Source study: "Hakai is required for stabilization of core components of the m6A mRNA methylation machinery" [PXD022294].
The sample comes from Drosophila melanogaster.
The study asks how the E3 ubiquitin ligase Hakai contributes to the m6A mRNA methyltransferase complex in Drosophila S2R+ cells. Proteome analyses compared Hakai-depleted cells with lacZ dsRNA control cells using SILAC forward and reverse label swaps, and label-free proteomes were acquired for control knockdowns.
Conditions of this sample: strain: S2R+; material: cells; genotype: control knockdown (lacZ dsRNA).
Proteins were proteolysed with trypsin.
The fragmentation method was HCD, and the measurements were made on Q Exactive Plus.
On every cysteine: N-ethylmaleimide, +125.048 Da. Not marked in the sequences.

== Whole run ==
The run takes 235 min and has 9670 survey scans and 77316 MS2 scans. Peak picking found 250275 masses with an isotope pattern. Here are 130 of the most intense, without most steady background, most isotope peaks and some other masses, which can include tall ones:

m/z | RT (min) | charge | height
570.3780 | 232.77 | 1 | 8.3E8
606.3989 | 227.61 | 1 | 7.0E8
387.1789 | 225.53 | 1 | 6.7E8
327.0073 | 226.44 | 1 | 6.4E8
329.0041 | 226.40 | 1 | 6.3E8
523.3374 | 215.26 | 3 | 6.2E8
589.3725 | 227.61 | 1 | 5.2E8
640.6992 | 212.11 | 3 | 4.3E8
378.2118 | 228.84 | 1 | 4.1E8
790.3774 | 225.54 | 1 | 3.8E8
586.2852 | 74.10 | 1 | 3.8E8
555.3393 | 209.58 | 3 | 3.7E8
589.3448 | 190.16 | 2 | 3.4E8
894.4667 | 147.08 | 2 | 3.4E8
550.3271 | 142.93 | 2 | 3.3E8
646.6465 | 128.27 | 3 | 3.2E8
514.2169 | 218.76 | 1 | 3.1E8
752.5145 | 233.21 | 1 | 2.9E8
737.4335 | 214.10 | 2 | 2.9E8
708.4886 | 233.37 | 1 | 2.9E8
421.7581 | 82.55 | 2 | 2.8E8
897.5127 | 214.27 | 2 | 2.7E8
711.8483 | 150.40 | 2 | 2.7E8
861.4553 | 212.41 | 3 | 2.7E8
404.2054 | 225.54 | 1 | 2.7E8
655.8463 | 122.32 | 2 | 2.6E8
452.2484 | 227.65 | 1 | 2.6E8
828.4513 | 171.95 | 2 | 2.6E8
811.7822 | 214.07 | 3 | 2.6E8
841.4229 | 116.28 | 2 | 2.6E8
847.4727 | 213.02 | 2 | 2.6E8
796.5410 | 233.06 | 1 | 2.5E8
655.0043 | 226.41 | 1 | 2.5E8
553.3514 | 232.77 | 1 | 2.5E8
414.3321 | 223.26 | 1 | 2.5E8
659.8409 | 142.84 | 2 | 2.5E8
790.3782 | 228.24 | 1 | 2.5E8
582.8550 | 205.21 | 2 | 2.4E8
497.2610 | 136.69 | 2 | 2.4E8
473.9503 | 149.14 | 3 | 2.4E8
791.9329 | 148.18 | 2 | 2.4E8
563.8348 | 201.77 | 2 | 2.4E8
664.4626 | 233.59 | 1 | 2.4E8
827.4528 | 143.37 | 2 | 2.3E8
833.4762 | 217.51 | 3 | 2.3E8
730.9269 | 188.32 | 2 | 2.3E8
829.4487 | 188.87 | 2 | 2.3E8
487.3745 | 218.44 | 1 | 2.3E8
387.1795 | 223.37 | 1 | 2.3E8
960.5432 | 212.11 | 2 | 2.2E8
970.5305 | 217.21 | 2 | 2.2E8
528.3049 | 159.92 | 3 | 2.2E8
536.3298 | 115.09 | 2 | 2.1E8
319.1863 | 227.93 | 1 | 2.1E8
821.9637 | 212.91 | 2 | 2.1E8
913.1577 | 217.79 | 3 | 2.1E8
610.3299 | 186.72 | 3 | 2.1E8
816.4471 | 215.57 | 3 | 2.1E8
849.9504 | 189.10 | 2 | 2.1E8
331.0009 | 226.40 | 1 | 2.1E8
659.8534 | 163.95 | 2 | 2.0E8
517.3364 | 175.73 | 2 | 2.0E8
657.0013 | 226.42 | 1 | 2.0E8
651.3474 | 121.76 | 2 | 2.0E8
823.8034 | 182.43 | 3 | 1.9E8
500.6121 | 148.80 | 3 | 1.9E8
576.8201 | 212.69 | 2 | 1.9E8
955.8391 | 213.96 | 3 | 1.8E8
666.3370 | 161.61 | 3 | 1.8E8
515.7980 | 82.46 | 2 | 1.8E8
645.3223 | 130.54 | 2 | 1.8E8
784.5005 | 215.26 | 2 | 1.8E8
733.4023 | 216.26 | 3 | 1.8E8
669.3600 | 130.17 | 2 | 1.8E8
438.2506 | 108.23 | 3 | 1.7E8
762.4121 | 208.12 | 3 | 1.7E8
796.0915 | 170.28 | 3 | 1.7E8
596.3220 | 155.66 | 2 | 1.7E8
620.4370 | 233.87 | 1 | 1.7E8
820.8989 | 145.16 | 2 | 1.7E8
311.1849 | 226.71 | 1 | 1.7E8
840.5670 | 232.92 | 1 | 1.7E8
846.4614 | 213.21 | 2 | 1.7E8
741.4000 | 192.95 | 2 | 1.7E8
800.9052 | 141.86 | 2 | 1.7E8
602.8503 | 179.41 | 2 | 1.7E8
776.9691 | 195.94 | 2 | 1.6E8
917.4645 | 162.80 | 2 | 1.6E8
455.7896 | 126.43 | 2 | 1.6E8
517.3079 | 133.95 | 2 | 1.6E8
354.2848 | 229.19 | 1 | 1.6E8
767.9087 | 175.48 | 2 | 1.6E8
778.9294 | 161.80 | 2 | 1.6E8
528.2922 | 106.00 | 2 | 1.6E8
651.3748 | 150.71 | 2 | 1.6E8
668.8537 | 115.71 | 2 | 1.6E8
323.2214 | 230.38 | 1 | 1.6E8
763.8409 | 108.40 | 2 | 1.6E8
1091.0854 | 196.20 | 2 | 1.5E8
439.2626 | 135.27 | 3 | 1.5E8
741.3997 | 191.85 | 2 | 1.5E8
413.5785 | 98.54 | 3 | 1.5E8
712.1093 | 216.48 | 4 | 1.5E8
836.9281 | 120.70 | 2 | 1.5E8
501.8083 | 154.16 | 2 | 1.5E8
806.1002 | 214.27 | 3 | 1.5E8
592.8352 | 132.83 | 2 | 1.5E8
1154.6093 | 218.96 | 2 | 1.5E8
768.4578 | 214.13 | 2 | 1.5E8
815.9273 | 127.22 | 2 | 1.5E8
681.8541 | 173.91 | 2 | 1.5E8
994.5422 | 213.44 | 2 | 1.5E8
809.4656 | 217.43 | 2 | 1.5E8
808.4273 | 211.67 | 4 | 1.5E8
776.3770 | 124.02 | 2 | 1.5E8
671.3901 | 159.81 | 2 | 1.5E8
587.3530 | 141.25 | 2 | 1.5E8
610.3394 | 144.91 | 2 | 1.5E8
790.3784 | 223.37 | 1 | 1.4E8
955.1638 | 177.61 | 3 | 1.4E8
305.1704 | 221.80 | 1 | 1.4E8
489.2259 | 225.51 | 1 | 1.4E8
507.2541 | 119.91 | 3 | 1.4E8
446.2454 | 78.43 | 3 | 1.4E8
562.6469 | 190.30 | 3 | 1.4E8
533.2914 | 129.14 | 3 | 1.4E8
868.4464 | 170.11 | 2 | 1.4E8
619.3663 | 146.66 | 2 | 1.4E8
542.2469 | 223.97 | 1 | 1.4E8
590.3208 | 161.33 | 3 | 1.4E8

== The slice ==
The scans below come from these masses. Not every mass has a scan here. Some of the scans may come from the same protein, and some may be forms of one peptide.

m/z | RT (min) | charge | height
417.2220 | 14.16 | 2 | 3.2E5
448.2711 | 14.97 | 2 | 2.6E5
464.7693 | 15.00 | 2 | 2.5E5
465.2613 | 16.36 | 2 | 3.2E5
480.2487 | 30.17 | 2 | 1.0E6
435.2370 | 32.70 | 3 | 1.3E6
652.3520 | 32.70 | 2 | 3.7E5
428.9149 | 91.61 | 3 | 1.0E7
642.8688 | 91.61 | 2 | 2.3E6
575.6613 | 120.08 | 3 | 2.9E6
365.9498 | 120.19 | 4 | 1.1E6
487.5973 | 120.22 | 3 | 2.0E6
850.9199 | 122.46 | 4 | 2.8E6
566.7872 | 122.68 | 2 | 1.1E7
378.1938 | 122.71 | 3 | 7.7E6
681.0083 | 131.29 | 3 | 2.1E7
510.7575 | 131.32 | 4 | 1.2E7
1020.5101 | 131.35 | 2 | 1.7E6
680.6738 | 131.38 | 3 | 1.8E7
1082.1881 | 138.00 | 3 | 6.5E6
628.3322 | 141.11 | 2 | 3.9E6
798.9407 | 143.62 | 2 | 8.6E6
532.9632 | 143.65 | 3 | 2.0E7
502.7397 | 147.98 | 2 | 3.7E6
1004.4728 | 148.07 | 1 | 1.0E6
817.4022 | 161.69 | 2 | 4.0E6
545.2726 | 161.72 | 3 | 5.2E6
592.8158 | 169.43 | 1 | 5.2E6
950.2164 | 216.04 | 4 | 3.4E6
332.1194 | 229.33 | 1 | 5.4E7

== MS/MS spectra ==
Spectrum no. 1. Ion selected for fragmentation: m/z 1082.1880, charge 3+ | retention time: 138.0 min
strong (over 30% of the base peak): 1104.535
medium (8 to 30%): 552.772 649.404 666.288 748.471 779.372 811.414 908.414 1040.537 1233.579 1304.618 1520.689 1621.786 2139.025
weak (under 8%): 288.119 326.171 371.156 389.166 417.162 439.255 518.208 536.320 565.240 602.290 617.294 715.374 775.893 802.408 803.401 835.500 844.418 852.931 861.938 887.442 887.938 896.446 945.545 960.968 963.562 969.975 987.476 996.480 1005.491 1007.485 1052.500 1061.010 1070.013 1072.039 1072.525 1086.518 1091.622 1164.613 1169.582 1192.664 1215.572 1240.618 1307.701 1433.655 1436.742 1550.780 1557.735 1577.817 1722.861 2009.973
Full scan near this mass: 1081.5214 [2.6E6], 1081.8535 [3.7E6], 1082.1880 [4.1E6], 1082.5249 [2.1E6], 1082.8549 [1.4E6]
Possible sequences:
  VLSVHIVSQQTDENATSEAEPVEITNM[Oxidation]ER picked at isotope +2 (prob. 99%)
Protein: Insulin-degrading enzyme (Ide, P22817)
Fragment assignments:
1104.535 → y9
1233.579 → y10
552.772 → y9++
666.288 → y5
1304.618 → y11
908.414 → y7
1040.537 → y9-CH4SO
811.414 → b15++
748.471 → b7
779.372 → y6
1520.689 → y13
649.404 → b6
1621.786 → precursor++
2139.025 → b20
565.240 → y4
1091.622 → b10
1433.655 → y12
1436.742 → b13
536.320 → b5
1307.701 → b12
844.418 → y7-CH4SO
326.171 → internal-EPV
1007.485 → y8
963.562 → b9
1550.780 → b14
861.938 → b16++
1169.582 → y10-CH4SO
1722.861 → b16
852.931 → b16-H2O++
1192.664 → b11
1240.618 → y11-CH4SO
996.480 → b19-H2O++
960.968 → b18-H2O++
1070.013 → b20++
602.290 → y5-CH4SO
835.500 → b8
1005.491 → b19++
802.408 → b15-H2O++
288.119 → internal-SEA
945.545 → b9-H2O
715.374 → y6-CH4SO
1061.010 → b20-H2O++
1086.518 → y9-H2O
896.446 → b17-H2O++
2009.973 → b19
417.162 → internal-SEAE
969.975 → b18++
1215.572 → y10-H2O
775.893 → b14++
389.166 → internal-ATSE
1557.735 → y14-CH4SO
617.294 → y10++
439.255 → internal-PVEI

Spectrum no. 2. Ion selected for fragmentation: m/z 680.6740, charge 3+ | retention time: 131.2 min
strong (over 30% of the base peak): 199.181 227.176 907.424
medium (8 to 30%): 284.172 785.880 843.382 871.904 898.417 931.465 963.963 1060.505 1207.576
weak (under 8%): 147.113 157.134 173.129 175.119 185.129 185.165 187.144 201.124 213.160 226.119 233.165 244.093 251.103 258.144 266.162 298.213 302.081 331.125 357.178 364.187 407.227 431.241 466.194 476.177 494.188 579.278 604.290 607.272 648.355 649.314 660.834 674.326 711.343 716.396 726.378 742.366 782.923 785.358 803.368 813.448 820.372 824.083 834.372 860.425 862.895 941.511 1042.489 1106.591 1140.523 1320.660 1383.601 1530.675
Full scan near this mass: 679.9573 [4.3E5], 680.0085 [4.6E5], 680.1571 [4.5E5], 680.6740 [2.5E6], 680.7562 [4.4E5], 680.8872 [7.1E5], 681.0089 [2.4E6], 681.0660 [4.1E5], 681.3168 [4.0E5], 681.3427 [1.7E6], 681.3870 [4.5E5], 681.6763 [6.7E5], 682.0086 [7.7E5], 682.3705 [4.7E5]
Possible sequences:
  LLAGDSYLFEKENEFHK (prob. 99%)
Protein: Insulin-degrading enzyme (Ide, P22817)
Fragment assignments:
907.424 → y15++
199.181 → a2
227.176 → b2
871.904 → y14++
1207.576 → y9
963.963 → y16++
785.880 → y12++
898.417 → y15-H2O++
284.172 → y2
1060.505 → y8
931.465 → y7
1320.660 → y10
147.113 → y1
803.368 → y6
431.241 → y3
674.326 → y5
660.834 → y10++
266.162 → y2-H2O
604.290 → y9++
862.895 → y14-H2O++
185.129 → internal-LA
157.134 → internal-LA-CO
244.093 → internal-EN
742.366 → y11++
258.144 → internal-EK
331.125 → internal-AGDS
1042.489 → y8-H2O
298.213 → b3
251.103 → internal-SY
357.178 → internal-LAGD
364.187 → internal-SYL
785.358 → y6-H2O

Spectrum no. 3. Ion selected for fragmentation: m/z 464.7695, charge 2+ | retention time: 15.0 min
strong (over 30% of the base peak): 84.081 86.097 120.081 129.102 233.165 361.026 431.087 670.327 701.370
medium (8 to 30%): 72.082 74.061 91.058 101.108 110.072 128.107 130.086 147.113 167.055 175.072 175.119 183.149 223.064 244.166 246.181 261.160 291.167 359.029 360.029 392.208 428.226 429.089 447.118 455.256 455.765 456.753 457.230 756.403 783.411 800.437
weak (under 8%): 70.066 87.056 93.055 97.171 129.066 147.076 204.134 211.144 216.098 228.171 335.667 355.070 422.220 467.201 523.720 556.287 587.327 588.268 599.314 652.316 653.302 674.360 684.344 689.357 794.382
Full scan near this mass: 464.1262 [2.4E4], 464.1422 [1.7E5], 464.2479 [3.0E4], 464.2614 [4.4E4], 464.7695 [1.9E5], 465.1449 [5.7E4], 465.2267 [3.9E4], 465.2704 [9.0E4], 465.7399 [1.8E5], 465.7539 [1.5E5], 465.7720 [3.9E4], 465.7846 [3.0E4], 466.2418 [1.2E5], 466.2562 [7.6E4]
Possible sequences:
  KVNGANGIR (prob. 85%)
  none of these (prob. 15%)
Protein: Insulin-degrading enzyme (Ide, P22817)
Fragment assignments:
84.081 → immonium K-NH3
86.097 → immonium L/I
701.370 → y7
800.437 → y8
392.208 → y8-NH3++
175.119 → y1
455.765 → precursor-H2O++
72.082 → immonium V
101.108 → a1
783.411 → y8-NH3
228.171 → b2
211.144 → b2-NH3
587.327 → y6
87.056 → immonium N
684.344 → y7-NH3
Probable second peptide in the scan: FINQHSGK (2+), giving y1 147.113, y2 204.134, b2 261.160, y3 291.167, y4 428.226, y5 556.287, y6 670.327

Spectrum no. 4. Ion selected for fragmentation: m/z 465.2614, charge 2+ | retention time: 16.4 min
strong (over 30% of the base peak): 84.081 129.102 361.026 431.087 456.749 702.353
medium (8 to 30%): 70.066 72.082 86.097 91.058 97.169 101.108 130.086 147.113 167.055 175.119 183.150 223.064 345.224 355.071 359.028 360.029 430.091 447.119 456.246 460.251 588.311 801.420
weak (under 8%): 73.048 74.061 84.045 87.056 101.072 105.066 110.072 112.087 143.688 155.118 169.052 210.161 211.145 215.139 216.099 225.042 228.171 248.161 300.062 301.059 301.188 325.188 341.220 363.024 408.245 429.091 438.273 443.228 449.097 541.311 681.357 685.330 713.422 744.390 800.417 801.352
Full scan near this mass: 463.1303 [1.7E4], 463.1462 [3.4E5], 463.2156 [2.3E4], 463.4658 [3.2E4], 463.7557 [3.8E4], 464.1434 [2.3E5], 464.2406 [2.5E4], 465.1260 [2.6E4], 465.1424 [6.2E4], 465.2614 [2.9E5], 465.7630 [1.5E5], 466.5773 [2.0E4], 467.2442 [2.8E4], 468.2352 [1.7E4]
Relative to scan 3, the neutral mass is about 0.98 Da heavier. Shared peaks include that scan's b2 and y1. Moved by the same mass: scan 3's y6 to 588.311, y7 to 702.353, y8 to 801.420.
Possible sequences:
  KVNGAN[Deamidated]GIR (prob. 99%)
Protein: Insulin-degrading enzyme (Ide, P22817)
Fragment assignments:
84.081 → immonium K-NH3
702.353 → y7
456.749 → precursor-NH3++
801.420 → y8
72.082 → immonium V
345.224 → y3
588.311 → y6
460.251 → y4
86.097 → immonium L/I
175.119 → y1
101.108 → a1
228.171 → b2
211.145 → b2-NH3
685.330 → y7-NH3
112.087 → immonium R-NH3
210.161 → b2-H2O
325.188 → b3-NH3
443.228 → y4-NH3
87.056 → immonium N

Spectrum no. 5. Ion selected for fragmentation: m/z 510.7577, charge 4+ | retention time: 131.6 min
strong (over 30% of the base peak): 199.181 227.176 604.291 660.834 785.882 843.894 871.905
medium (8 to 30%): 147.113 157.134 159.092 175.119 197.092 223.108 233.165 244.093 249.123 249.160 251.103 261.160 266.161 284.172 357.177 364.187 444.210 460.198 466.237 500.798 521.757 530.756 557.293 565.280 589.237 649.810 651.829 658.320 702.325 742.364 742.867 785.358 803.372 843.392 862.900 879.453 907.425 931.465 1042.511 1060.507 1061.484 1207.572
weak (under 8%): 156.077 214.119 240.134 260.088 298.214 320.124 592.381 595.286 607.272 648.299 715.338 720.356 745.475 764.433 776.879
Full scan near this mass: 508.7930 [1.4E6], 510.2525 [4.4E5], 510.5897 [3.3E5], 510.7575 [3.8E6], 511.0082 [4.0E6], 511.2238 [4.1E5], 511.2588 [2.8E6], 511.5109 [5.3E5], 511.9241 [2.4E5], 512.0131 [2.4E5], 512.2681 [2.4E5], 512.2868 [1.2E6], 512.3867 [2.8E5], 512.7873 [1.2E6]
Same neutral mass as scan 2, at another charge and at about the same time. The peaks in common include scan 2's y8, y9, y9++, y10++, y11++, y12++, y14++ and y15++.
Possible sequences:
  LLAGDSYLFEKENEFHK (prob. 99%)
Protein: Insulin-degrading enzyme (Ide, P22817)
Fragment assignments:
604.291 → y9++
199.181 → a2
660.834 → y10++
871.905 → y14++
227.176 → b2
785.882 → y12++
843.894 → y13++ M+1
931.465 → y7
843.392 → y13++
466.237 → y7++
1060.507 → y8
803.372 → y6
223.108 → internal-SY-CO
233.165 → internal-LF-CO
742.867 → y11++ M+1
907.425 → y15++
1207.572 → y9
521.757 → y8-H2O++
530.756 → y8++
651.829 → y10-H2O++
147.113 → y1
284.172 → y2
785.358 → y6-H2O
557.293 → b6
862.900 → y14-H2O++
251.103 → internal-SY
261.160 → internal-LF
742.364 → y11++
357.177 → internal-LAGD
244.093 → internal-EN
266.161 → y2-H2O
364.187 → internal-SYL
720.356 → b7
260.088 → internal-GDS
595.286 → y9-H2O++
298.214 → b3
776.879 → y12-H2O++

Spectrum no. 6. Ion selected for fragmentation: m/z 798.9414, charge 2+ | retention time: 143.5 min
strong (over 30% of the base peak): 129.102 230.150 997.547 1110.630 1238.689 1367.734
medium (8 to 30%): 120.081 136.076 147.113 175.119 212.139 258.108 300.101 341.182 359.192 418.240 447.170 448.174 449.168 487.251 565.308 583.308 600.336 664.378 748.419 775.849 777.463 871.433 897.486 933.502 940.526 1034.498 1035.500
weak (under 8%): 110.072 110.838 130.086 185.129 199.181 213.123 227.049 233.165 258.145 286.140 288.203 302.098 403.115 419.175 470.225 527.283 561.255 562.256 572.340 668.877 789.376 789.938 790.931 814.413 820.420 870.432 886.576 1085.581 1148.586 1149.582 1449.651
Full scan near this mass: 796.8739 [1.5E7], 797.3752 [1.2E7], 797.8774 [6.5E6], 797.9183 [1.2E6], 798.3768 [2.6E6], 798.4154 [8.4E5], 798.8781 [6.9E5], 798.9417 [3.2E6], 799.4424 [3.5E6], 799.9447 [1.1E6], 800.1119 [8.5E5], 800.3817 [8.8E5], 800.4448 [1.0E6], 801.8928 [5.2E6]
Possible sequences:
  TKEQLGYIVFSGVR (prob. 99%)
Protein: Insulin-degrading enzyme (Ide, P22817)
Fragment assignments:
997.547 → y9
1367.734 → y12
1110.630 → y10
230.150 → b2
1238.689 → y11
664.378 → y6
777.463 → y7
359.192 → b3
565.308 → y5
120.081 → immonium F
940.526 → y8
600.336 → b5
175.119 → y1
341.182 → b3-H2O
136.076 → immonium Y
212.139 → b2-H2O
748.419 → y13++
418.240 → y4
258.108 → internal-EQ
487.251 → b4
583.308 → b5-NH3
933.502 → b8
789.938 → precursor-H2O++
258.145 → internal-KE
572.340 → a5
213.123 → b2-NH3
470.225 → b4-NH3
820.420 → b7

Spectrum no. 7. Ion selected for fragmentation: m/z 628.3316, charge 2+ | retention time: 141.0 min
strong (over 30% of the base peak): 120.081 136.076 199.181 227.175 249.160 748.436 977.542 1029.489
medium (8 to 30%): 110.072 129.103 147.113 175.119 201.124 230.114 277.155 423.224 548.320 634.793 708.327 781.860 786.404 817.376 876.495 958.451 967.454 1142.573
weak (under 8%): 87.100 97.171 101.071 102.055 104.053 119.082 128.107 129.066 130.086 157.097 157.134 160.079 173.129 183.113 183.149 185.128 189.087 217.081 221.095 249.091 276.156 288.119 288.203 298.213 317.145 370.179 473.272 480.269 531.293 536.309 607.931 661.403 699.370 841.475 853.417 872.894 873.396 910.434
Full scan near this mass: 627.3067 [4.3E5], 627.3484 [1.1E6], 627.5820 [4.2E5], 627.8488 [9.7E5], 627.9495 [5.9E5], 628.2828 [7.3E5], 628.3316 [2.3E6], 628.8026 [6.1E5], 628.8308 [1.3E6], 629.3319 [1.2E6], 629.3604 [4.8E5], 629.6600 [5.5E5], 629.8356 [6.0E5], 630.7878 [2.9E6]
Compared with scan 2, the neutral mass is about 784.35 Da lighter. Recurring here: that scan's b2, b3 and y1. Moved by the same mass: scan 2's y8 to 276.156 (y2 here), y9 to 423.224 (y3 here), y10 to 536.309 (y4 here).
Possible sequences:
  LLAGDSYLFEK (prob. 99%)
Protein: Insulin-degrading enzyme (Ide, P22817)
Fragment assignments:
199.181 → a2
1029.489 → y9
249.160 → internal-YL-CO
120.081 → immonium F
136.076 → immonium Y
227.175 → b2
277.155 → internal-YL
958.451 → y8
129.103 → y1-H2O
147.113 → y1
423.224 → y3
1142.573 → y10
786.404 → y6
185.128 → internal-LA
536.309 → y4
130.086 → y1-NH3
101.071 → internal-AG-CO
157.134 → internal-LA-CO
102.055 → immonium E
276.156 → y2
129.066 → internal-AG
298.213 → b3
699.370 → y5

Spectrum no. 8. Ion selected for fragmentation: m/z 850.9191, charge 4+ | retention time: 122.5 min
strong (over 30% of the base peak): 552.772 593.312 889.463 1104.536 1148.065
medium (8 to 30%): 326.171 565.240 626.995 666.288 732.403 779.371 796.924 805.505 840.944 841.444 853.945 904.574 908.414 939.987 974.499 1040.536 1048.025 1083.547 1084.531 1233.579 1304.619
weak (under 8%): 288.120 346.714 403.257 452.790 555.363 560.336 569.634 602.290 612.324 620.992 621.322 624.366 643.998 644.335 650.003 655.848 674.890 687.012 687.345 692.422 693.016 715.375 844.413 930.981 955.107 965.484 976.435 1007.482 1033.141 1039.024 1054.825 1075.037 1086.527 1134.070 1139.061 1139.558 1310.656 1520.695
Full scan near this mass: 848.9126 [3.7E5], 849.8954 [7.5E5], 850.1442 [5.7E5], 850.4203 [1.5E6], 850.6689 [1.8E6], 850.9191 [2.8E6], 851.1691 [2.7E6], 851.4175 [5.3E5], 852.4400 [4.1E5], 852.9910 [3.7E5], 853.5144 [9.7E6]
Possible sequences:
  RVLSVHIVSQQTDENATSEAEPVEITNM[Oxidation]ER picked at isotope +2 (prob. 99%)
Protein: Insulin-degrading enzyme (Ide, P22817)
Fragment assignments:
1104.536 → y9
1148.065 → b21++
552.772 → y9++
593.312 → b16+++
889.463 → b16++
908.414 → y7
1040.536 → y9-CH4SO
666.288 → y5
939.987 → b17++
853.945 → b15++
779.371 → y6
1083.547 → b20++
1048.025 → b19++
796.924 → b14++
732.403 → b13++
326.171 → internal-EPV
974.499 → b18-H2O++
1233.579 → y10
904.574 → b8
565.240 → y4
626.995 → b17+++
1304.619 → y11
805.505 → b7
1039.024 → b19-H2O++
1139.558 → b21-NH3++
1007.482 → y8
555.363 → b5
624.366 → b11++
674.890 → b12++
930.981 → b17-H2O++
452.790 → b8++
403.257 → b7++
1310.656 → b24++
288.120 → internal-SEA
715.375 → y6-CH4SO
692.422 → b6
346.714 → b6++
1075.037 → b20-NH3++
844.413 → y7-CH4SO
560.336 → b10++
1086.527 → y9-H2O
602.290 → y5-CH4SO
1520.695 → y13
1139.061 → b21-H2O++
569.634 → b15+++

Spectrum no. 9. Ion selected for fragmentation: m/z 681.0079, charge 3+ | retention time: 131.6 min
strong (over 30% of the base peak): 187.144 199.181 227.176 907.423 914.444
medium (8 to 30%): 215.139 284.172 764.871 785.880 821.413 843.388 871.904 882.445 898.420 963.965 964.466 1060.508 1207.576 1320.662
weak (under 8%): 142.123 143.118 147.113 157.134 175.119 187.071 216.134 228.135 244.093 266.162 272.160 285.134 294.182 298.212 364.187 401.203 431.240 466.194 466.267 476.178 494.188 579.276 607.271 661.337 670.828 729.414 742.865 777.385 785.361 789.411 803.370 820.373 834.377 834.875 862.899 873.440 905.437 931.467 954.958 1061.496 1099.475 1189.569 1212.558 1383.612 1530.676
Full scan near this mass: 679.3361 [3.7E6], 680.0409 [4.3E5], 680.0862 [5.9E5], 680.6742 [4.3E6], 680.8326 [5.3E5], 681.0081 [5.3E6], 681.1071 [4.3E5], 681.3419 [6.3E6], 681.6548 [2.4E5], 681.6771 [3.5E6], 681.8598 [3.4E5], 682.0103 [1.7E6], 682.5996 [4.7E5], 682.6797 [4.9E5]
Possible sequences:
  LLAGDSYLFEKENEFHK picked at isotope +1 (prob. 99%)
Protein: Insulin-degrading enzyme (Ide, P22817)
Fragment assignments:
907.423 → y15++
199.181 → a2
914.444 → y7-NH3
227.176 → b2
871.904 → y14++
964.466 → y16++ M+1
1207.576 → y9
843.388 → y13++
963.965 → y16++
785.880 → y12++
284.172 → y2
1060.508 → y8
898.420 → y15-H2O++
1320.662 → y10
931.467 → y7
147.113 → y1
834.875 → y13-NH3++
803.370 → y6
431.240 → y3
266.162 → y2-H2O
1189.569 → y9-H2O
298.212 → b3
285.134 → internal-FH
785.361 → y6-H2O
862.899 → y14-H2O++
244.093 → internal-EN
364.187 → internal-SYL
954.958 → y16-H2O++

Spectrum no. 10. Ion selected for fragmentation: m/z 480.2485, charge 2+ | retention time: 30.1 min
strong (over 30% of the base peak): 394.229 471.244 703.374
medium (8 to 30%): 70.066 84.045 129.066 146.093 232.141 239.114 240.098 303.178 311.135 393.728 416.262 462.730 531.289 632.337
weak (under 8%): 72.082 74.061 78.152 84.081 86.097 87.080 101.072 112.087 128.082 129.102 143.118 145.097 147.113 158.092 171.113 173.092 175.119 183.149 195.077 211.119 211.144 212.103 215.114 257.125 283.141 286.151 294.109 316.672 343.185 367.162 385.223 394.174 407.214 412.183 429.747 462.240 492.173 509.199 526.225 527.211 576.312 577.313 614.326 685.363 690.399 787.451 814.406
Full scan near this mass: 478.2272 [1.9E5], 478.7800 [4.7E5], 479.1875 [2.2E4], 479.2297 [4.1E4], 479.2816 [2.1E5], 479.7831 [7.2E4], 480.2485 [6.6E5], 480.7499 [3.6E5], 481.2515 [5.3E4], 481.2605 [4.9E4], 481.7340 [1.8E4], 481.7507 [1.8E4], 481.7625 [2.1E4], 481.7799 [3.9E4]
Possible sequences:
  QQATDIAGR (prob. 99%)
Protein: Insulin-degrading enzyme (Ide, P22817)
Fragment assignments:
471.244 → precursor-H2O++
703.374 → y7
240.098 → b2-NH3
303.178 → y3
416.262 → y4
531.289 → y5
632.337 → y6
311.135 → b3-NH3
232.141 → y2
239.114 → b2-H2O
129.066 → internal-AG
84.045 → immonium Q-NH3
101.072 → a1
175.119 → y1
526.225 → b5-H2O
86.097 → immonium L/I
257.125 → b2
145.097 → internal-AT-CO
412.183 → b4-NH3
173.092 → internal-AT
343.185 → y7-H2O++
286.151 → y3-NH3
614.326 → y6-H2O
527.211 → b5-NH3
685.363 → y7-H2O
814.406 → y8-NH3
158.092 → y1-NH3
112.087 → immonium R-NH3
316.672 → y6++
215.114 → y2-NH3
74.061 → immonium T
407.214 → y8-H2O++

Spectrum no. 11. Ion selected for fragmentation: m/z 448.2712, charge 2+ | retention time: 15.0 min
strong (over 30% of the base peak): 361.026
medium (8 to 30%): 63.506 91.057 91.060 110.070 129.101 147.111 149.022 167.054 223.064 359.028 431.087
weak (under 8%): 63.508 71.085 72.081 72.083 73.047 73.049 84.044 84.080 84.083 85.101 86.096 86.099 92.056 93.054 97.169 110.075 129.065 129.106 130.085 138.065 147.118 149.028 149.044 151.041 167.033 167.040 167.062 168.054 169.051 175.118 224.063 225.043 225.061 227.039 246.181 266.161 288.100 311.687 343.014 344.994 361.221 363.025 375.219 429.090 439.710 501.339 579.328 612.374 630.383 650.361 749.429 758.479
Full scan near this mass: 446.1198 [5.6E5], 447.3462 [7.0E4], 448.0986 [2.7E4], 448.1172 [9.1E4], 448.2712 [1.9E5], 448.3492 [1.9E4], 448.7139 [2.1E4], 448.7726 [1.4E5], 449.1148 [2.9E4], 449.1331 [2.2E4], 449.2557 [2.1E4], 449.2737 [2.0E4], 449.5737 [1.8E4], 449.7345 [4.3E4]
Possible sequences:
  HKEALAVK (prob. 99%)
Protein: Insulin-degrading enzyme (Ide, P22817)
Fragment assignments:
110.070 → immonium H
147.111 → y1
129.101 → y1-H2O
630.383 → y6
84.080 → immonium K-NH3
758.479 → y7
266.161 → b2
130.085 → y1-NH3
749.429 → b7
650.361 → b6
246.181 → y2
72.081 → immonium V
86.096 → immonium L/I
612.374 → y6-H2O
579.328 → b5
501.339 → y5
84.044 → immonium E-H2O
375.219 → b7++

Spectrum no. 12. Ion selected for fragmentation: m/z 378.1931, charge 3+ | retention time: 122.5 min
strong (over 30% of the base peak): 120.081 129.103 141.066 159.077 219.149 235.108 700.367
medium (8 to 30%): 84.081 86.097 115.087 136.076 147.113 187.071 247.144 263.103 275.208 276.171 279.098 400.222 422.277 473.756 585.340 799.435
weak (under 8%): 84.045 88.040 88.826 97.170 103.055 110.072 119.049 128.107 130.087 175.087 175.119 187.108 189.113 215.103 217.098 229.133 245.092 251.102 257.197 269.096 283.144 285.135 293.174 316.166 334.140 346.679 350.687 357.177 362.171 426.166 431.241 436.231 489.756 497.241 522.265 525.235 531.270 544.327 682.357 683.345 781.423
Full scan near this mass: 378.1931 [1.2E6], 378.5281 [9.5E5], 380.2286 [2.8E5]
Possible sequences:
  ADFVDYFKK (prob. 99%)
Protein: Insulin-degrading enzyme (Ide, P22817)
Fragment assignments:
120.081 → immonium F
235.108 → internal-DF-CO
700.367 → y5
219.149 → internal-FV-CO
129.103 → y1-H2O
159.077 → a2
799.435 → y6
187.071 → b2
263.103 → internal-DF
585.340 → y4
84.081 → immonium K-NH3
276.171 → internal-FK
275.208 → y2
136.076 → immonium Y
473.756 → y7++
147.113 → y1
247.144 → internal-FV
279.098 → internal-DY
400.222 → y6++
422.277 → y3
130.087 → y1-NH3
362.171 → internal-DFV
88.040 → immonium D
251.102 → internal-DY-CO
531.270 → y8++
350.687 → y5++
293.174 → y4++
215.103 → internal-VD
426.166 → internal-DYF
257.197 → y2-H2O
522.265 → y8-H2O++
682.357 → y5-H2O
525.235 → internal-FVDY
187.108 → internal-VD-CO
781.423 → y6-H2O
334.140 → b3
683.345 → y5-NH3

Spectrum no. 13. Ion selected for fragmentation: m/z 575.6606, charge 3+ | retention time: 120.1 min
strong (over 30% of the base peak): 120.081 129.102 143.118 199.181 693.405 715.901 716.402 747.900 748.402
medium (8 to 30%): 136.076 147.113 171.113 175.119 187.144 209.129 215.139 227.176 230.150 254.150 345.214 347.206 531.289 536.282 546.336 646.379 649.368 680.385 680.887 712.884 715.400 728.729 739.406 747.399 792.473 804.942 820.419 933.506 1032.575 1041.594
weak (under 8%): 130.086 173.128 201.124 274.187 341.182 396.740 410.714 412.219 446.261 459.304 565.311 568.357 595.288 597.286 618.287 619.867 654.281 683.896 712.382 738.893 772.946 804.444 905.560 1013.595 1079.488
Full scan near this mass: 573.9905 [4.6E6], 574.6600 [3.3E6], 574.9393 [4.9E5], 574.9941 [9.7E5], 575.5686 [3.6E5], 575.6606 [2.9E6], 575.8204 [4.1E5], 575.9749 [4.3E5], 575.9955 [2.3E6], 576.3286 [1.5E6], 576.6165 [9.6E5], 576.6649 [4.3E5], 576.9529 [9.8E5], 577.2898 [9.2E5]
Compared with scan 6, this peptide measures about 128.09 Da heavier. Recurring here: scan 6's b2, b7 and b8. Shifted by that mass: that scan's y4 to 546.336 (y5 here), y5 to 693.405 (y6 here), y6 to 792.473 (y7 here), y7 to 905.560 (y8 here).
Possible sequences:
  TKEQLGYIVFSGVRK (prob. 99%)
Protein: Insulin-degrading enzyme (Ide, P22817)
Fragment assignments:
693.405 → y6
129.102 → y1-H2O
120.081 → immonium F
546.336 → y5
792.473 → y7
820.419 → b7
136.076 → immonium Y
933.506 → b8
347.206 → y6++
1032.575 → b9
739.406 → y13-H2O++
147.113 → y1
230.150 → b2
459.304 → y4
130.086 → y1-NH3
396.740 → y7++
410.714 → b7++
341.182 → b3-H2O
905.560 → y8
683.896 → y12++
619.867 → y11++

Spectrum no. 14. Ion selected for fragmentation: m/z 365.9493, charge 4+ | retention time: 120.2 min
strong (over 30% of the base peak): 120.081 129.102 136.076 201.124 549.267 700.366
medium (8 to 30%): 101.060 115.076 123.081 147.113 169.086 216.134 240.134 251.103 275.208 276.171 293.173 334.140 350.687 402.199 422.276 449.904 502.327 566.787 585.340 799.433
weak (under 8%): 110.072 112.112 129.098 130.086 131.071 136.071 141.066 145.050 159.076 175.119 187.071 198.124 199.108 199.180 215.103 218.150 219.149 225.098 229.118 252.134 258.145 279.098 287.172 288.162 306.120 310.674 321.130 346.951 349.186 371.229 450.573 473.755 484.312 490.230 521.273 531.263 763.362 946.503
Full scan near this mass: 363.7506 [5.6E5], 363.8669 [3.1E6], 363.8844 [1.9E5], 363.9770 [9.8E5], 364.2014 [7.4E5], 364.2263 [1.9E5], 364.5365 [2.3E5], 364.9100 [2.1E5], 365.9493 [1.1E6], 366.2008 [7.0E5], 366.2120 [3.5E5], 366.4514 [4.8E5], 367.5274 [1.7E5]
Relative to scan 12, the neutral mass is about 328.21 Da heavier. The peaks in common include scan 12's y3, y4, y4++, y5, y5++, y6, y7++ and y8++.
Possible sequences:
  ISKADFVDYFKK (prob. 99%)
Protein: Insulin-degrading enzyme (Ide, P22817)
Fragment assignments:
129.102 → y1-H2O
700.366 → y5
120.081 → immonium F
201.124 → b2
136.076 → immonium Y
422.276 → y3
585.340 → y4
147.113 → y1
275.208 → y2
566.787 → y9++
276.171 → internal-FK
293.173 → y4++
402.199 → internal-SKAD
449.904 → y11+++
216.134 → internal-SK
799.433 → y6
251.103 → internal-DY-CO
350.687 → y5++
334.140 → internal-ADF
531.263 → y8++
130.086 → y1-NH3
187.071 → internal-AD
279.098 → internal-DY
473.755 → y7++
215.103 → internal-VD
946.503 → y7
159.076 → internal-AD-CO
198.124 → internal-SK-H2O
287.172 → internal-SKA
258.145 → b5++

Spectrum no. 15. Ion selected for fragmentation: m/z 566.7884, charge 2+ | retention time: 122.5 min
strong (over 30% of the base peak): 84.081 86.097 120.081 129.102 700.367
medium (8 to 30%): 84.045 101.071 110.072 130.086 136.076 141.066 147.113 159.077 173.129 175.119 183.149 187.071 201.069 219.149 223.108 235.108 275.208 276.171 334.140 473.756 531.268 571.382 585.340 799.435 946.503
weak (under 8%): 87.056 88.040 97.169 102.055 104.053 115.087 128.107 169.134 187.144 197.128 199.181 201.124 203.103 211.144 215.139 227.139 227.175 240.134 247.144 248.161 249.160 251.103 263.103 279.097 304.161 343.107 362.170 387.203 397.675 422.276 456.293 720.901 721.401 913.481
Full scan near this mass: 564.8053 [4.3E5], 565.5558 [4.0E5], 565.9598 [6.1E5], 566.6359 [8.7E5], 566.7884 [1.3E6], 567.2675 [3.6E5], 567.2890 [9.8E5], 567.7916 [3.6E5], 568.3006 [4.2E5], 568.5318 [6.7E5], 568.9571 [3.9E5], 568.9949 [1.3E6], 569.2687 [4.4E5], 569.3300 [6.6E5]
The same neutral mass as scan 12, in a different charge state and at about the same time. The peaks in common include scan 12's y1, y2, y3, y4, y5, y6, y7++ and y8++.
Possible sequences:
  ADFVDYFKK (prob. 99%)
Protein: Insulin-degrading enzyme (Ide, P22817)
Fragment assignments:
120.081 → immonium F
129.102 → y1-H2O
700.367 → y5
84.081 → immonium K-NH3
799.435 → y6
136.076 → immonium Y
473.756 → y7++
147.113 → y1
187.071 → b2
334.140 → b3
946.503 → y7
159.077 → a2
219.149 → internal-FV-CO
130.086 → y1-NH3
276.171 → internal-FK
585.340 → y4
531.268 → y8++
275.208 → y2
235.108 → internal-DF-CO
247.144 → internal-FV
422.276 → y3
263.103 → internal-DF
251.103 → internal-DY-CO
362.170 → internal-DFV
88.040 → immonium D
279.097 → internal-DY

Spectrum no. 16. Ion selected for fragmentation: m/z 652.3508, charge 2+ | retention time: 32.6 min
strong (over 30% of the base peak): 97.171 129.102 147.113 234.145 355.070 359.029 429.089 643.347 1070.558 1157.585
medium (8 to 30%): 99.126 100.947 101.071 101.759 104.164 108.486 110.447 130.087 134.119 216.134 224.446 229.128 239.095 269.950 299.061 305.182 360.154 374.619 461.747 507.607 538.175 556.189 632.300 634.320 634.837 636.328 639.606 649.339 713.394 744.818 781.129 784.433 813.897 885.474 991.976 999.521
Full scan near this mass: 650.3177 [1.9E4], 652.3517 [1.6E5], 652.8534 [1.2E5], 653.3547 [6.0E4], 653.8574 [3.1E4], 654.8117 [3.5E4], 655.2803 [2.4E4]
Possible sequences:
  VNTRLEATNASK (prob. 99%)
Protein: Insulin-degrading enzyme (Ide, P22817)
Fragment assignments:
643.347 → precursor-H2O++
1070.558 → b10
129.102 → y1-H2O
234.145 → y2
147.113 → y1
1157.585 → b11
885.474 → b8
999.521 → b9
130.087 → y1-NH3
713.394 → b6
216.134 → y2-H2O
305.182 → y3
784.433 → b7

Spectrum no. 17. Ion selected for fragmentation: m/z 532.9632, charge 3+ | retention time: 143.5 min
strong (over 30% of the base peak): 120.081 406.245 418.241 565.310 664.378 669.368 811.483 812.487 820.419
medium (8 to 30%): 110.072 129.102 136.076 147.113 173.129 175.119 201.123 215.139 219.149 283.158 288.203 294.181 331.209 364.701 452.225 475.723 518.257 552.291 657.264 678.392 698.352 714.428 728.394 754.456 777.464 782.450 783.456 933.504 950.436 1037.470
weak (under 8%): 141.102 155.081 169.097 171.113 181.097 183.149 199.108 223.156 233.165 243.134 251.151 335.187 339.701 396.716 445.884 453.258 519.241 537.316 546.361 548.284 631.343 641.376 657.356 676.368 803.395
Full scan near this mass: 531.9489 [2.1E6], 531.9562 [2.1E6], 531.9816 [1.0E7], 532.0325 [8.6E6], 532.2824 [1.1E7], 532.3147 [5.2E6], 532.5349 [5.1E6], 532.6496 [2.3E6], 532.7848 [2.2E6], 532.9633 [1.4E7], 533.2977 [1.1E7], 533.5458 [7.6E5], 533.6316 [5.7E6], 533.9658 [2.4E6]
Same neutral mass as scan 6, in a different charge state and at about the same time. The peaks in common include that scan's b7, b8, y1, y4, y5, y6 and y7.
Possible sequences:
  TKEQLGYIVFSGVR (prob. 98%)
Protein: Insulin-degrading enzyme (Ide, P22817)
Fragment assignments:
565.310 → y5
664.378 → y6
418.241 → y4
820.419 → b7
120.081 → immonium F
933.504 → b8
136.076 → immonium Y
331.209 → y3
175.119 → y1
777.464 → y7
283.158 → y5++
657.356 → b6
548.284 → y5-NH3
803.395 → b7-NH3

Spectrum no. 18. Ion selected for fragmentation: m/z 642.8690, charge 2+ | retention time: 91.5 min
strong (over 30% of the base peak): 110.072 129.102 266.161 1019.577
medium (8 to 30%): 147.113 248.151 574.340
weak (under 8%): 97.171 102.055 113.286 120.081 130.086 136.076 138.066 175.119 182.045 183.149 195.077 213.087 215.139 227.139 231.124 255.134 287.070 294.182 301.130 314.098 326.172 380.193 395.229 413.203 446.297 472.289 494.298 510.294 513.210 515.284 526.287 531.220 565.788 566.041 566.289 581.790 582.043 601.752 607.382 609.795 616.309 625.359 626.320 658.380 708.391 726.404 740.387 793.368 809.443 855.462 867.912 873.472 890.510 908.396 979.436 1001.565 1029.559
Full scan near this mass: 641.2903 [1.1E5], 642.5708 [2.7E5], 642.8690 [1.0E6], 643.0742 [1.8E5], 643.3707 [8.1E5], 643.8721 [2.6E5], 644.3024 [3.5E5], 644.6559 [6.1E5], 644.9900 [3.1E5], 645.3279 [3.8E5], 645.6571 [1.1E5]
Possible sequences:
  HKPISDIVTFK (prob. 99%)
Protein: Insulin-degrading enzyme (Ide, P22817)
Fragment assignments:
1019.577 → y9
110.072 → immonium H
129.102 → y1-H2O
266.161 → b2
248.151 → b2-H2O
147.113 → y1
574.340 → y10++
395.229 → y3
120.081 → immonium F
625.359 → internal-PISDIV
494.298 → y4
526.287 → internal-PISDI
607.382 → y5
130.086 → y1-NH3
809.443 → y7
294.182 → y2
413.203 → internal-PISD
510.294 → y9++
890.510 → b8
1001.565 → y9-H2O

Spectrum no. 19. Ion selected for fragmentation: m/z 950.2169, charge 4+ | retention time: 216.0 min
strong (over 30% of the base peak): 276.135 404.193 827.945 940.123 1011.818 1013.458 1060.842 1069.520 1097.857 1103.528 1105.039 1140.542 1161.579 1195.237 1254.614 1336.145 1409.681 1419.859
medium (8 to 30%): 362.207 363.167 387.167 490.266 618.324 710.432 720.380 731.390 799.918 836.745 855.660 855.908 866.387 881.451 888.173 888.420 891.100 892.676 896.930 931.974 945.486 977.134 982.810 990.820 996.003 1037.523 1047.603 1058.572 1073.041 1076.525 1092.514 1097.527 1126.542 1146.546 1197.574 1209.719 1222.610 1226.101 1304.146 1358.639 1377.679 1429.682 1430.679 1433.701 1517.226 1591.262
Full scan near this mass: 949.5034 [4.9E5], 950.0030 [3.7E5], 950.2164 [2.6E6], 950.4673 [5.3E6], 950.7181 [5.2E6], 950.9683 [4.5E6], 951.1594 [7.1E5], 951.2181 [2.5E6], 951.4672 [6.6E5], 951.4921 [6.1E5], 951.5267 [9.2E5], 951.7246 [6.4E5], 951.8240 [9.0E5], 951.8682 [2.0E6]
Possible sequences:
  TIFQQFSQFYGEIAM[Oxidation]QTYHFEREEAEVAILR (prob. 90%)
Protein: Insulin-degrading enzyme (Ide, P22817)
Fragment assignments:
1254.614 → y21++
276.135 → internal-FQ
1336.145 → y22++
1105.039 → y18++
1060.842 → y26+++
1011.818 → y25+++
404.193 → internal-FQQ
1409.681 → y23++
940.123 → y23+++
1195.237 → y29+++
1103.528 → y27+++
1069.520 → y17++
1161.579 → y19++
1222.610 → y21-CH4SO++
1073.041 → y18-CH4SO++
891.100 → y22+++
836.745 → y21+++
799.918 → y13++
363.167 → internal-QFS
362.207 → b3
1517.226 → y25++
931.974 → y15++
731.390 → y12++
1304.146 → y22-CH4SO++
996.003 → y16++
881.451 → y14++
618.324 → b5
982.810 → y24+++
490.266 → b4
1226.101 → y20++
1037.523 → y17-CH4SO++
1377.679 → y23-CH4SO++

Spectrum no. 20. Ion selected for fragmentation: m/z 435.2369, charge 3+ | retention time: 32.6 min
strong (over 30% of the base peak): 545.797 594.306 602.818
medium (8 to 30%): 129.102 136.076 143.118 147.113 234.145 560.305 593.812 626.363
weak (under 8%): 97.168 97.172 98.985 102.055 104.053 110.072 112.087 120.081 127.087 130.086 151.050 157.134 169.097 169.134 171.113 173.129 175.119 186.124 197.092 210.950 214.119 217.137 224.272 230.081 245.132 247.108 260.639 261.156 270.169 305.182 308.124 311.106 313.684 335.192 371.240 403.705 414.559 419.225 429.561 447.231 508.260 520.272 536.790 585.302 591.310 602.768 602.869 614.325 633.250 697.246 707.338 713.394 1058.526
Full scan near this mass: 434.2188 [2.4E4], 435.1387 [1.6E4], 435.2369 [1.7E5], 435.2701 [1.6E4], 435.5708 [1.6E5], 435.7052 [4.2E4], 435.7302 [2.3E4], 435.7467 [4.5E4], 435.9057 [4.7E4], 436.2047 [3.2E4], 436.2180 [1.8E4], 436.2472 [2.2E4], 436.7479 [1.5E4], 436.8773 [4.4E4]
The same neutral mass as scan 16, at another charge and at about the same time. The peaks in common include scan 16's b6, y1, y2 and y3.
Possible sequences:
  VNTRLEATNASK (prob. 99%)
Protein: Insulin-degrading enzyme (Ide, P22817)
Fragment assignments:
602.818 → y11++
545.797 → y10++
594.306 → y11-NH3++
129.102 → y1-H2O
593.812 → y11-H2O++
147.113 → y1
234.145 → y2
130.086 → y1-NH3
371.240 → internal-TRL
214.119 → b2
197.092 → b2-NH3
419.225 → y4
591.310 → y6
102.055 → immonium E
520.272 → y5
305.182 → y3
536.790 → y10-H2O++
429.561 → precursor-NH3+++
713.394 → b6
112.087 → immonium R-NH3
186.124 → a2
260.639 → y5++

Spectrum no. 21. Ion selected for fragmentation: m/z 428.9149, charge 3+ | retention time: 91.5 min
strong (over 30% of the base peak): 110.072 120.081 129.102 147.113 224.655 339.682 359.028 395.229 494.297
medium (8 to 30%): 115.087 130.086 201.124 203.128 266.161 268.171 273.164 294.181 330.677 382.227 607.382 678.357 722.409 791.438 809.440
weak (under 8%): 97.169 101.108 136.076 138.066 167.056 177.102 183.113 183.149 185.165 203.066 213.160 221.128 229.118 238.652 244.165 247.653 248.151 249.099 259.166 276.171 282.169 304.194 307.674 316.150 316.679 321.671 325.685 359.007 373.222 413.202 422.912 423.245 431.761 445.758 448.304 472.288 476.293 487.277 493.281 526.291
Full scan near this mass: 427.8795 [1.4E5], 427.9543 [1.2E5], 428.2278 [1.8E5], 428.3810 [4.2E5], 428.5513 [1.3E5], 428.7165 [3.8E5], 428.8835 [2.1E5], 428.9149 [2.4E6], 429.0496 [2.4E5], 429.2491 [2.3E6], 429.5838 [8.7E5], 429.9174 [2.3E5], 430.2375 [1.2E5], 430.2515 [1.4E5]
The same neutral mass as scan 18, at another charge and at about the same time. Recurring here: that scan's b2, y1, y2, y3, y4, y5 and y7.
Possible sequences:
  HKPISDIVTFK (prob. 99%)
Protein: Insulin-degrading enzyme (Ide, P22817)
Fragment assignments:
494.297 → y4
110.072 → immonium H
339.682 → b6++
129.102 → y1-H2O
395.229 → y3
120.081 → immonium F
147.113 → y1
294.181 → y2
266.161 → b2
130.086 → y1-NH3
809.440 → y7
201.124 → internal-IS
607.382 → y5
722.409 → y6
678.357 → b6
273.164 → b5-H2O++
791.438 → b7
330.677 → b6-H2O++
413.202 → internal-PISD
282.169 → b5++
476.293 → b4
203.066 → internal-SD
248.151 → b2-H2O
229.118 → internal-DI
276.171 → y2-H2O
304.194 → y5++
445.758 → b8++
213.160 → internal-IV
238.652 → b4++
487.277 → b9-H2O++
185.165 → internal-IV-CO
423.245 → precursor-H2O+++ M+1
247.653 → y4++
183.113 → internal-IS-H2O
448.304 → a4
422.912 → precursor-H2O+++
101.108 → immonium K
316.150 → internal-ISD
526.291 → internal-PISDI

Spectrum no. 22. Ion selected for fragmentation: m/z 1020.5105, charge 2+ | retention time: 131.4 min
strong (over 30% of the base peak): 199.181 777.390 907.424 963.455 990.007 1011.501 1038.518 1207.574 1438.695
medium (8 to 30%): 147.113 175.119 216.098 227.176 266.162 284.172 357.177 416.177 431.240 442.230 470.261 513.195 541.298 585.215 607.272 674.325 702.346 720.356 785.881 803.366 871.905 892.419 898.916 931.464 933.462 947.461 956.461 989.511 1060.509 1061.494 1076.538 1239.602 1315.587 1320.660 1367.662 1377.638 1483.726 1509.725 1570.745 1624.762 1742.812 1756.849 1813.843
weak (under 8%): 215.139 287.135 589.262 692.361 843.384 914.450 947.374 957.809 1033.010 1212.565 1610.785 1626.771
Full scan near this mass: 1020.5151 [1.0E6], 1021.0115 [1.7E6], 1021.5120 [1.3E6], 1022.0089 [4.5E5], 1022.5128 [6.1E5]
The same neutral mass as scan 5, at another charge and at about the same time. The peaks in common include that scan's y2, y6, y7, y8, y9, y12++, y14++ and y15++.
Possible sequences:
  LLAGDSYLFEKENEFHK (prob. 99%)
Protein: Insulin-degrading enzyme (Ide, P22817)
Fragment assignments:
1207.574 → y9
907.424 → y15++
1011.501 → precursor-H2O++
199.181 → a2
227.176 → b2
1060.509 → y8
284.172 → y2
785.881 → y12++
1320.660 → y10
871.905 → y14++
931.464 → y7
1813.843 → y15
803.366 → y6
720.356 → b7
947.461 → b16++
266.162 → y2-H2O
1483.726 → y11
431.240 → y3
674.325 → y5
1570.745 → y12
357.177 → internal-LAGD
470.261 → b5
147.113 → y1
1756.849 → b15
1742.812 → y14
702.346 → b7-H2O
898.916 → y15-NH3++
692.361 → a7

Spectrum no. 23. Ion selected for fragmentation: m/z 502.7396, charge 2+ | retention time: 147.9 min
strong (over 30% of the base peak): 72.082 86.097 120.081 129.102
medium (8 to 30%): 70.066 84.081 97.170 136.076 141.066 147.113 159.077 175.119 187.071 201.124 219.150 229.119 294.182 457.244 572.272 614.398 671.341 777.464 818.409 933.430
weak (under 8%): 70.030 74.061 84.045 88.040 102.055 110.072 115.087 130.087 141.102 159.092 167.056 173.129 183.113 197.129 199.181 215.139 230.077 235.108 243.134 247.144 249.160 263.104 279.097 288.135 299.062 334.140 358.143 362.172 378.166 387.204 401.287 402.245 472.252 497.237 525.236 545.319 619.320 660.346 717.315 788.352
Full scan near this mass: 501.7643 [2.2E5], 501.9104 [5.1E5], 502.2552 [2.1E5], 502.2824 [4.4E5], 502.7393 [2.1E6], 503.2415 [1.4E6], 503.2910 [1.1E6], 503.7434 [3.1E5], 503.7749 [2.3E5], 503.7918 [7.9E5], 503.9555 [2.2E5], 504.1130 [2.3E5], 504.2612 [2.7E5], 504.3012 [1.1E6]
Against scan 12, the neutral mass is about 128.09 Da lighter. Shared peaks include scan 12's b2, b3 and y1. Shifted by that mass: scan 12's y3 to 294.182 (y2 here), y4 to 457.244 (y3 here), y5 to 572.272 (y4 here), y6 to 671.341 (y5 here).
Possible sequences:
  ADFVDYFK (prob. 99%)
Protein: Insulin-degrading enzyme (Ide, P22817)
Fragment assignments:
120.081 → immonium F
72.082 → immonium V
129.102 → y1-H2O
572.272 → y4
818.409 → y6
136.076 → immonium Y
159.077 → a2
671.341 → y5
187.071 → b2
147.113 → y1
294.182 → y2
219.150 → internal-FV-CO
84.081 → immonium K-NH3
457.244 → y3
933.430 → y7
235.108 → internal-DF-CO
130.087 → y1-NH3
362.172 → internal-DFV
247.144 → internal-FV
334.140 → b3
263.104 → internal-DF
88.040 → immonium D
525.236 → internal-FVDY
279.097 → internal-DY
378.166 → internal-VDY

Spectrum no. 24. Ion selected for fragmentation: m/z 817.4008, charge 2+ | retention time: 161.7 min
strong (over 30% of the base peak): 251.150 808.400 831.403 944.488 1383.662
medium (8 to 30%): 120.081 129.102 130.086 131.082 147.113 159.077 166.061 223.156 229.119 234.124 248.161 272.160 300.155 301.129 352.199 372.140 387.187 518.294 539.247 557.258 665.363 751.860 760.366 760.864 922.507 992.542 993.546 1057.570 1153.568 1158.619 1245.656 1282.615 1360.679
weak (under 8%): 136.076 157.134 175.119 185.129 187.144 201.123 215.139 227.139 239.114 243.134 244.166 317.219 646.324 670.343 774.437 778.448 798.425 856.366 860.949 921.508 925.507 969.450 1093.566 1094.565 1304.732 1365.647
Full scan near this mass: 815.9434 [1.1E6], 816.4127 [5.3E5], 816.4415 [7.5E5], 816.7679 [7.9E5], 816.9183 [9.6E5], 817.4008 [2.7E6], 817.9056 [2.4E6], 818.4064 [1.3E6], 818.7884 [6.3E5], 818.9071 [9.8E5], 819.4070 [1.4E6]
Possible sequences:
  LHTECFIFGNVTK (prob. 90%)
Protein: Insulin-degrading enzyme (Ide, P22817)
Fragment assignments:
251.150 → b2
1383.662 → y11
808.400 → precursor-H2O++
129.102 → y1-H2O
760.864 → y12++
147.113 → y1
248.161 → y2
223.156 → a2
1282.615 → y10
352.199 → b3
120.081 → immonium F
665.363 → y6
751.860 → y12-H2O++
518.294 → y5
130.086 → y1-NH3
1153.568 → y9
1365.647 → y11-H2O
201.123 → internal-VT
925.507 → y8
778.448 → y7
856.366 → b6
239.114 → internal-HT
969.450 → b7
Probable second peptide in the scan: SAIDSTILANTCAVK (2+), giving b2 159.077, b3 272.160, y3 317.219, b4 387.187, y5 646.324, y6 760.366, y7 831.403, y8 944.488, y9 1057.570, y10 1158.619, y11 1245.656, y12 1360.679

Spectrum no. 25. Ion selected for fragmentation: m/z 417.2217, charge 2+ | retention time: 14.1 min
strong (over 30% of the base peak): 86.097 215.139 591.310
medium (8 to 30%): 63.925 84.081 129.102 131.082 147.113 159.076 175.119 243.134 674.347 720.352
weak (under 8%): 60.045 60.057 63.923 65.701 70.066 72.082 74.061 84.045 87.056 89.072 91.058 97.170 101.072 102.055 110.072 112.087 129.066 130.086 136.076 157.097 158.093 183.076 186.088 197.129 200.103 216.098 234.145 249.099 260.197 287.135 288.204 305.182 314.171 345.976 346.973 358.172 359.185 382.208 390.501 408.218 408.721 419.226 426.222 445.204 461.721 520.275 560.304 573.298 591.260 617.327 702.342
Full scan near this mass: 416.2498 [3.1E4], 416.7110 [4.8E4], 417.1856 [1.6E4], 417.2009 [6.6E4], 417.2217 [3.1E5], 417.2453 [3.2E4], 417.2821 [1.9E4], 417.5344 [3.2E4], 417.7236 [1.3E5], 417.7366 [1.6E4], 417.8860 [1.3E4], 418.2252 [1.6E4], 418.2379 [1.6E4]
Against scan 16, this peptide measures about 470.26 Da lighter. Shared peaks include that scan's y1, y2 and y3. Moved by the same mass: that scan's b6 to 243.134 (b2 here), b7 to 314.171 (b3 here).
Possible sequences:
  LEATNASK (prob. 99%)
Protein: Insulin-degrading enzyme (Ide, P22817)
Fragment assignments:
86.097 → immonium L/I
215.139 → a2
591.310 → y6
243.134 → b2
131.082 → internal-AS-CO
720.352 → y7
129.102 → y1-H2O
159.076 → internal-AS
147.113 → y1
84.081 → immonium K-NH3
520.275 → y5
87.056 → immonium N
102.055 → immonium E
130.086 → y1-NH3
573.298 → y6-H2O
60.045 → immonium S
234.145 → y2
419.226 → y4
287.135 → internal-ATN
84.045 → immonium E-H2O
702.342 → y7-H2O
305.182 → y3
358.172 → internal-ATNA
74.061 → immonium T
216.098 → internal-TN
314.171 → b3
186.088 → internal-NA
158.093 → internal-NA-CO
408.218 → precursor-H2O++

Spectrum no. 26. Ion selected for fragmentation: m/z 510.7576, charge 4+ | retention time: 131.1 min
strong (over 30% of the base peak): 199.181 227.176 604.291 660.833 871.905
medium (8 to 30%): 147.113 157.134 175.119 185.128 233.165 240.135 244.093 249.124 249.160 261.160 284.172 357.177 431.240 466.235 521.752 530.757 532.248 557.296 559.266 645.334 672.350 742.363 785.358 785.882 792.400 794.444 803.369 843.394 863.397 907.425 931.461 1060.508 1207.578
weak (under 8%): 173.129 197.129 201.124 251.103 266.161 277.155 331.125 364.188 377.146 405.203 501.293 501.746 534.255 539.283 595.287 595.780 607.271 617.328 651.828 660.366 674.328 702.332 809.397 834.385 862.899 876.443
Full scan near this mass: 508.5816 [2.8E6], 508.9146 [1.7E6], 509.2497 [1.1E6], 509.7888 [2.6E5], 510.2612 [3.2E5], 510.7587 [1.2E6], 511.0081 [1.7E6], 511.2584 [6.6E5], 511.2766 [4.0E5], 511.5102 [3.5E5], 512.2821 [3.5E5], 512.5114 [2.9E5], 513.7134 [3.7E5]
Same precursor as scan 5 and at about the same time. Shared peaks include that scan's y9, y9++, y10++, y11++, y12++, y13++, y14++ and y15++.
Possible sequences:
  LLAGDSYLFEKENEFHK (prob. 99%)
Protein: Insulin-degrading enzyme (Ide, P22817)
Fragment assignments:
199.181 → a2
604.291 → y9++
660.833 → y10++
227.176 → b2
871.905 → y14++
785.882 → y12++
466.235 → y7++
931.461 → y7
803.369 → y6
233.165 → internal-LF-CO
843.394 → y13++
147.113 → y1
530.757 → y8++
742.363 → y11++
284.172 → y2
244.093 → internal-EN
1060.508 → y8
1207.578 → y9
157.134 → internal-LA-CO
785.358 → y6-H2O
185.128 → internal-LA
249.160 → internal-YL-CO
431.240 → y3
907.425 → y15++
261.160 → internal-LF
521.752 → y8-H2O++
557.296 → b6
357.177 → internal-LAGD
863.397 → y14-NH3++
595.287 → y9-H2O++
539.283 → b6-H2O
674.328 → y5
862.899 → y14-H2O++
251.103 → internal-SY
651.828 → y10-H2O++
277.155 → internal-YL
331.125 → internal-AGDS
266.161 → y2-H2O
364.188 → internal-SYL
595.780 → y9-NH3++
534.255 → internal-FEKE
834.385 → y13-H2O++

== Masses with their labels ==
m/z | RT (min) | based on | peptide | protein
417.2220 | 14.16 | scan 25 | LEATNASK | Ide
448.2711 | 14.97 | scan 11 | HKEALAVK | Ide
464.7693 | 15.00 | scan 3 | KVNGANGIR | Ide
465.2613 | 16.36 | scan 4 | KVNGAN[Deamidated]GIR | Ide
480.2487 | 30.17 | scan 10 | QQATDIAGR | Ide
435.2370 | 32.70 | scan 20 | VNTRLEATNASK | Ide
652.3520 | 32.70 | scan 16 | VNTRLEATNASK | Ide
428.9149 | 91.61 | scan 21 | HKPISDIVTFK | Ide
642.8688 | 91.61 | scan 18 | HKPISDIVTFK | Ide
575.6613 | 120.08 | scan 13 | TKEQLGYIVFSGVRK | Ide
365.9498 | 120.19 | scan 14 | ISKADFVDYFKK | Ide
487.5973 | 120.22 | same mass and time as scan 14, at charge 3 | ISKADFVDYFKK | Ide
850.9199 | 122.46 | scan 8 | RVLSVHIVSQQTDENATSEAEPVEITNM[Oxidation]ER picked at isotope +2 | Ide
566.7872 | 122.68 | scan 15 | ADFVDYFKK | Ide
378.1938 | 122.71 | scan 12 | ADFVDYFKK | Ide
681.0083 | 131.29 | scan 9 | LLAGDSYLFEKENEFHK picked at isotope +1 | Ide
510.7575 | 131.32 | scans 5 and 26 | LLAGDSYLFEKENEFHK | Ide
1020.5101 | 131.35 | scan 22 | LLAGDSYLFEKENEFHK | Ide
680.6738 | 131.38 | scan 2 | LLAGDSYLFEKENEFHK | Ide
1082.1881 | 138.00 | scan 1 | VLSVHIVSQQTDENATSEAEPVEITNM[Oxidation]ER picked at isotope +2 | Ide
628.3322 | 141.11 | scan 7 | LLAGDSYLFEK | Ide
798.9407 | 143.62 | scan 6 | TKEQLGYIVFSGVR | Ide
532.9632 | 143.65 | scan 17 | TKEQLGYIVFSGVR | Ide
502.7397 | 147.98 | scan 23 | ADFVDYFK | Ide
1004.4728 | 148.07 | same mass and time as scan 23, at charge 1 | ADFVDYFK | Ide
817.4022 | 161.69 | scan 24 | LHTECFIFGNVTK | Ide
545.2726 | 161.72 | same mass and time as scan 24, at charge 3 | LHTECFIFGNVTK | Ide
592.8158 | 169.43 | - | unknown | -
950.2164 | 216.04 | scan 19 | TIFQQFSQFYGEIAM[Oxidation]QTYHFEREEAEVAILR | Ide
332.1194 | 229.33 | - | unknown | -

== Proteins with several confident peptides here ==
- Scans 1, 2, 3, 4, 5, 6, 7, 8, 9, 10, 11, 12, 13, 14, 15, 16, 17, 18, 19, 20, 21, 22, 23, 24, 25 and 26: 17 peptides of Insulin-degrading enzyme (Ide, P22817). These scans cover residues 696-729, 745-761, 799-821, 859-866, 873-903, 905-916 and 926-966 of its 990 residues.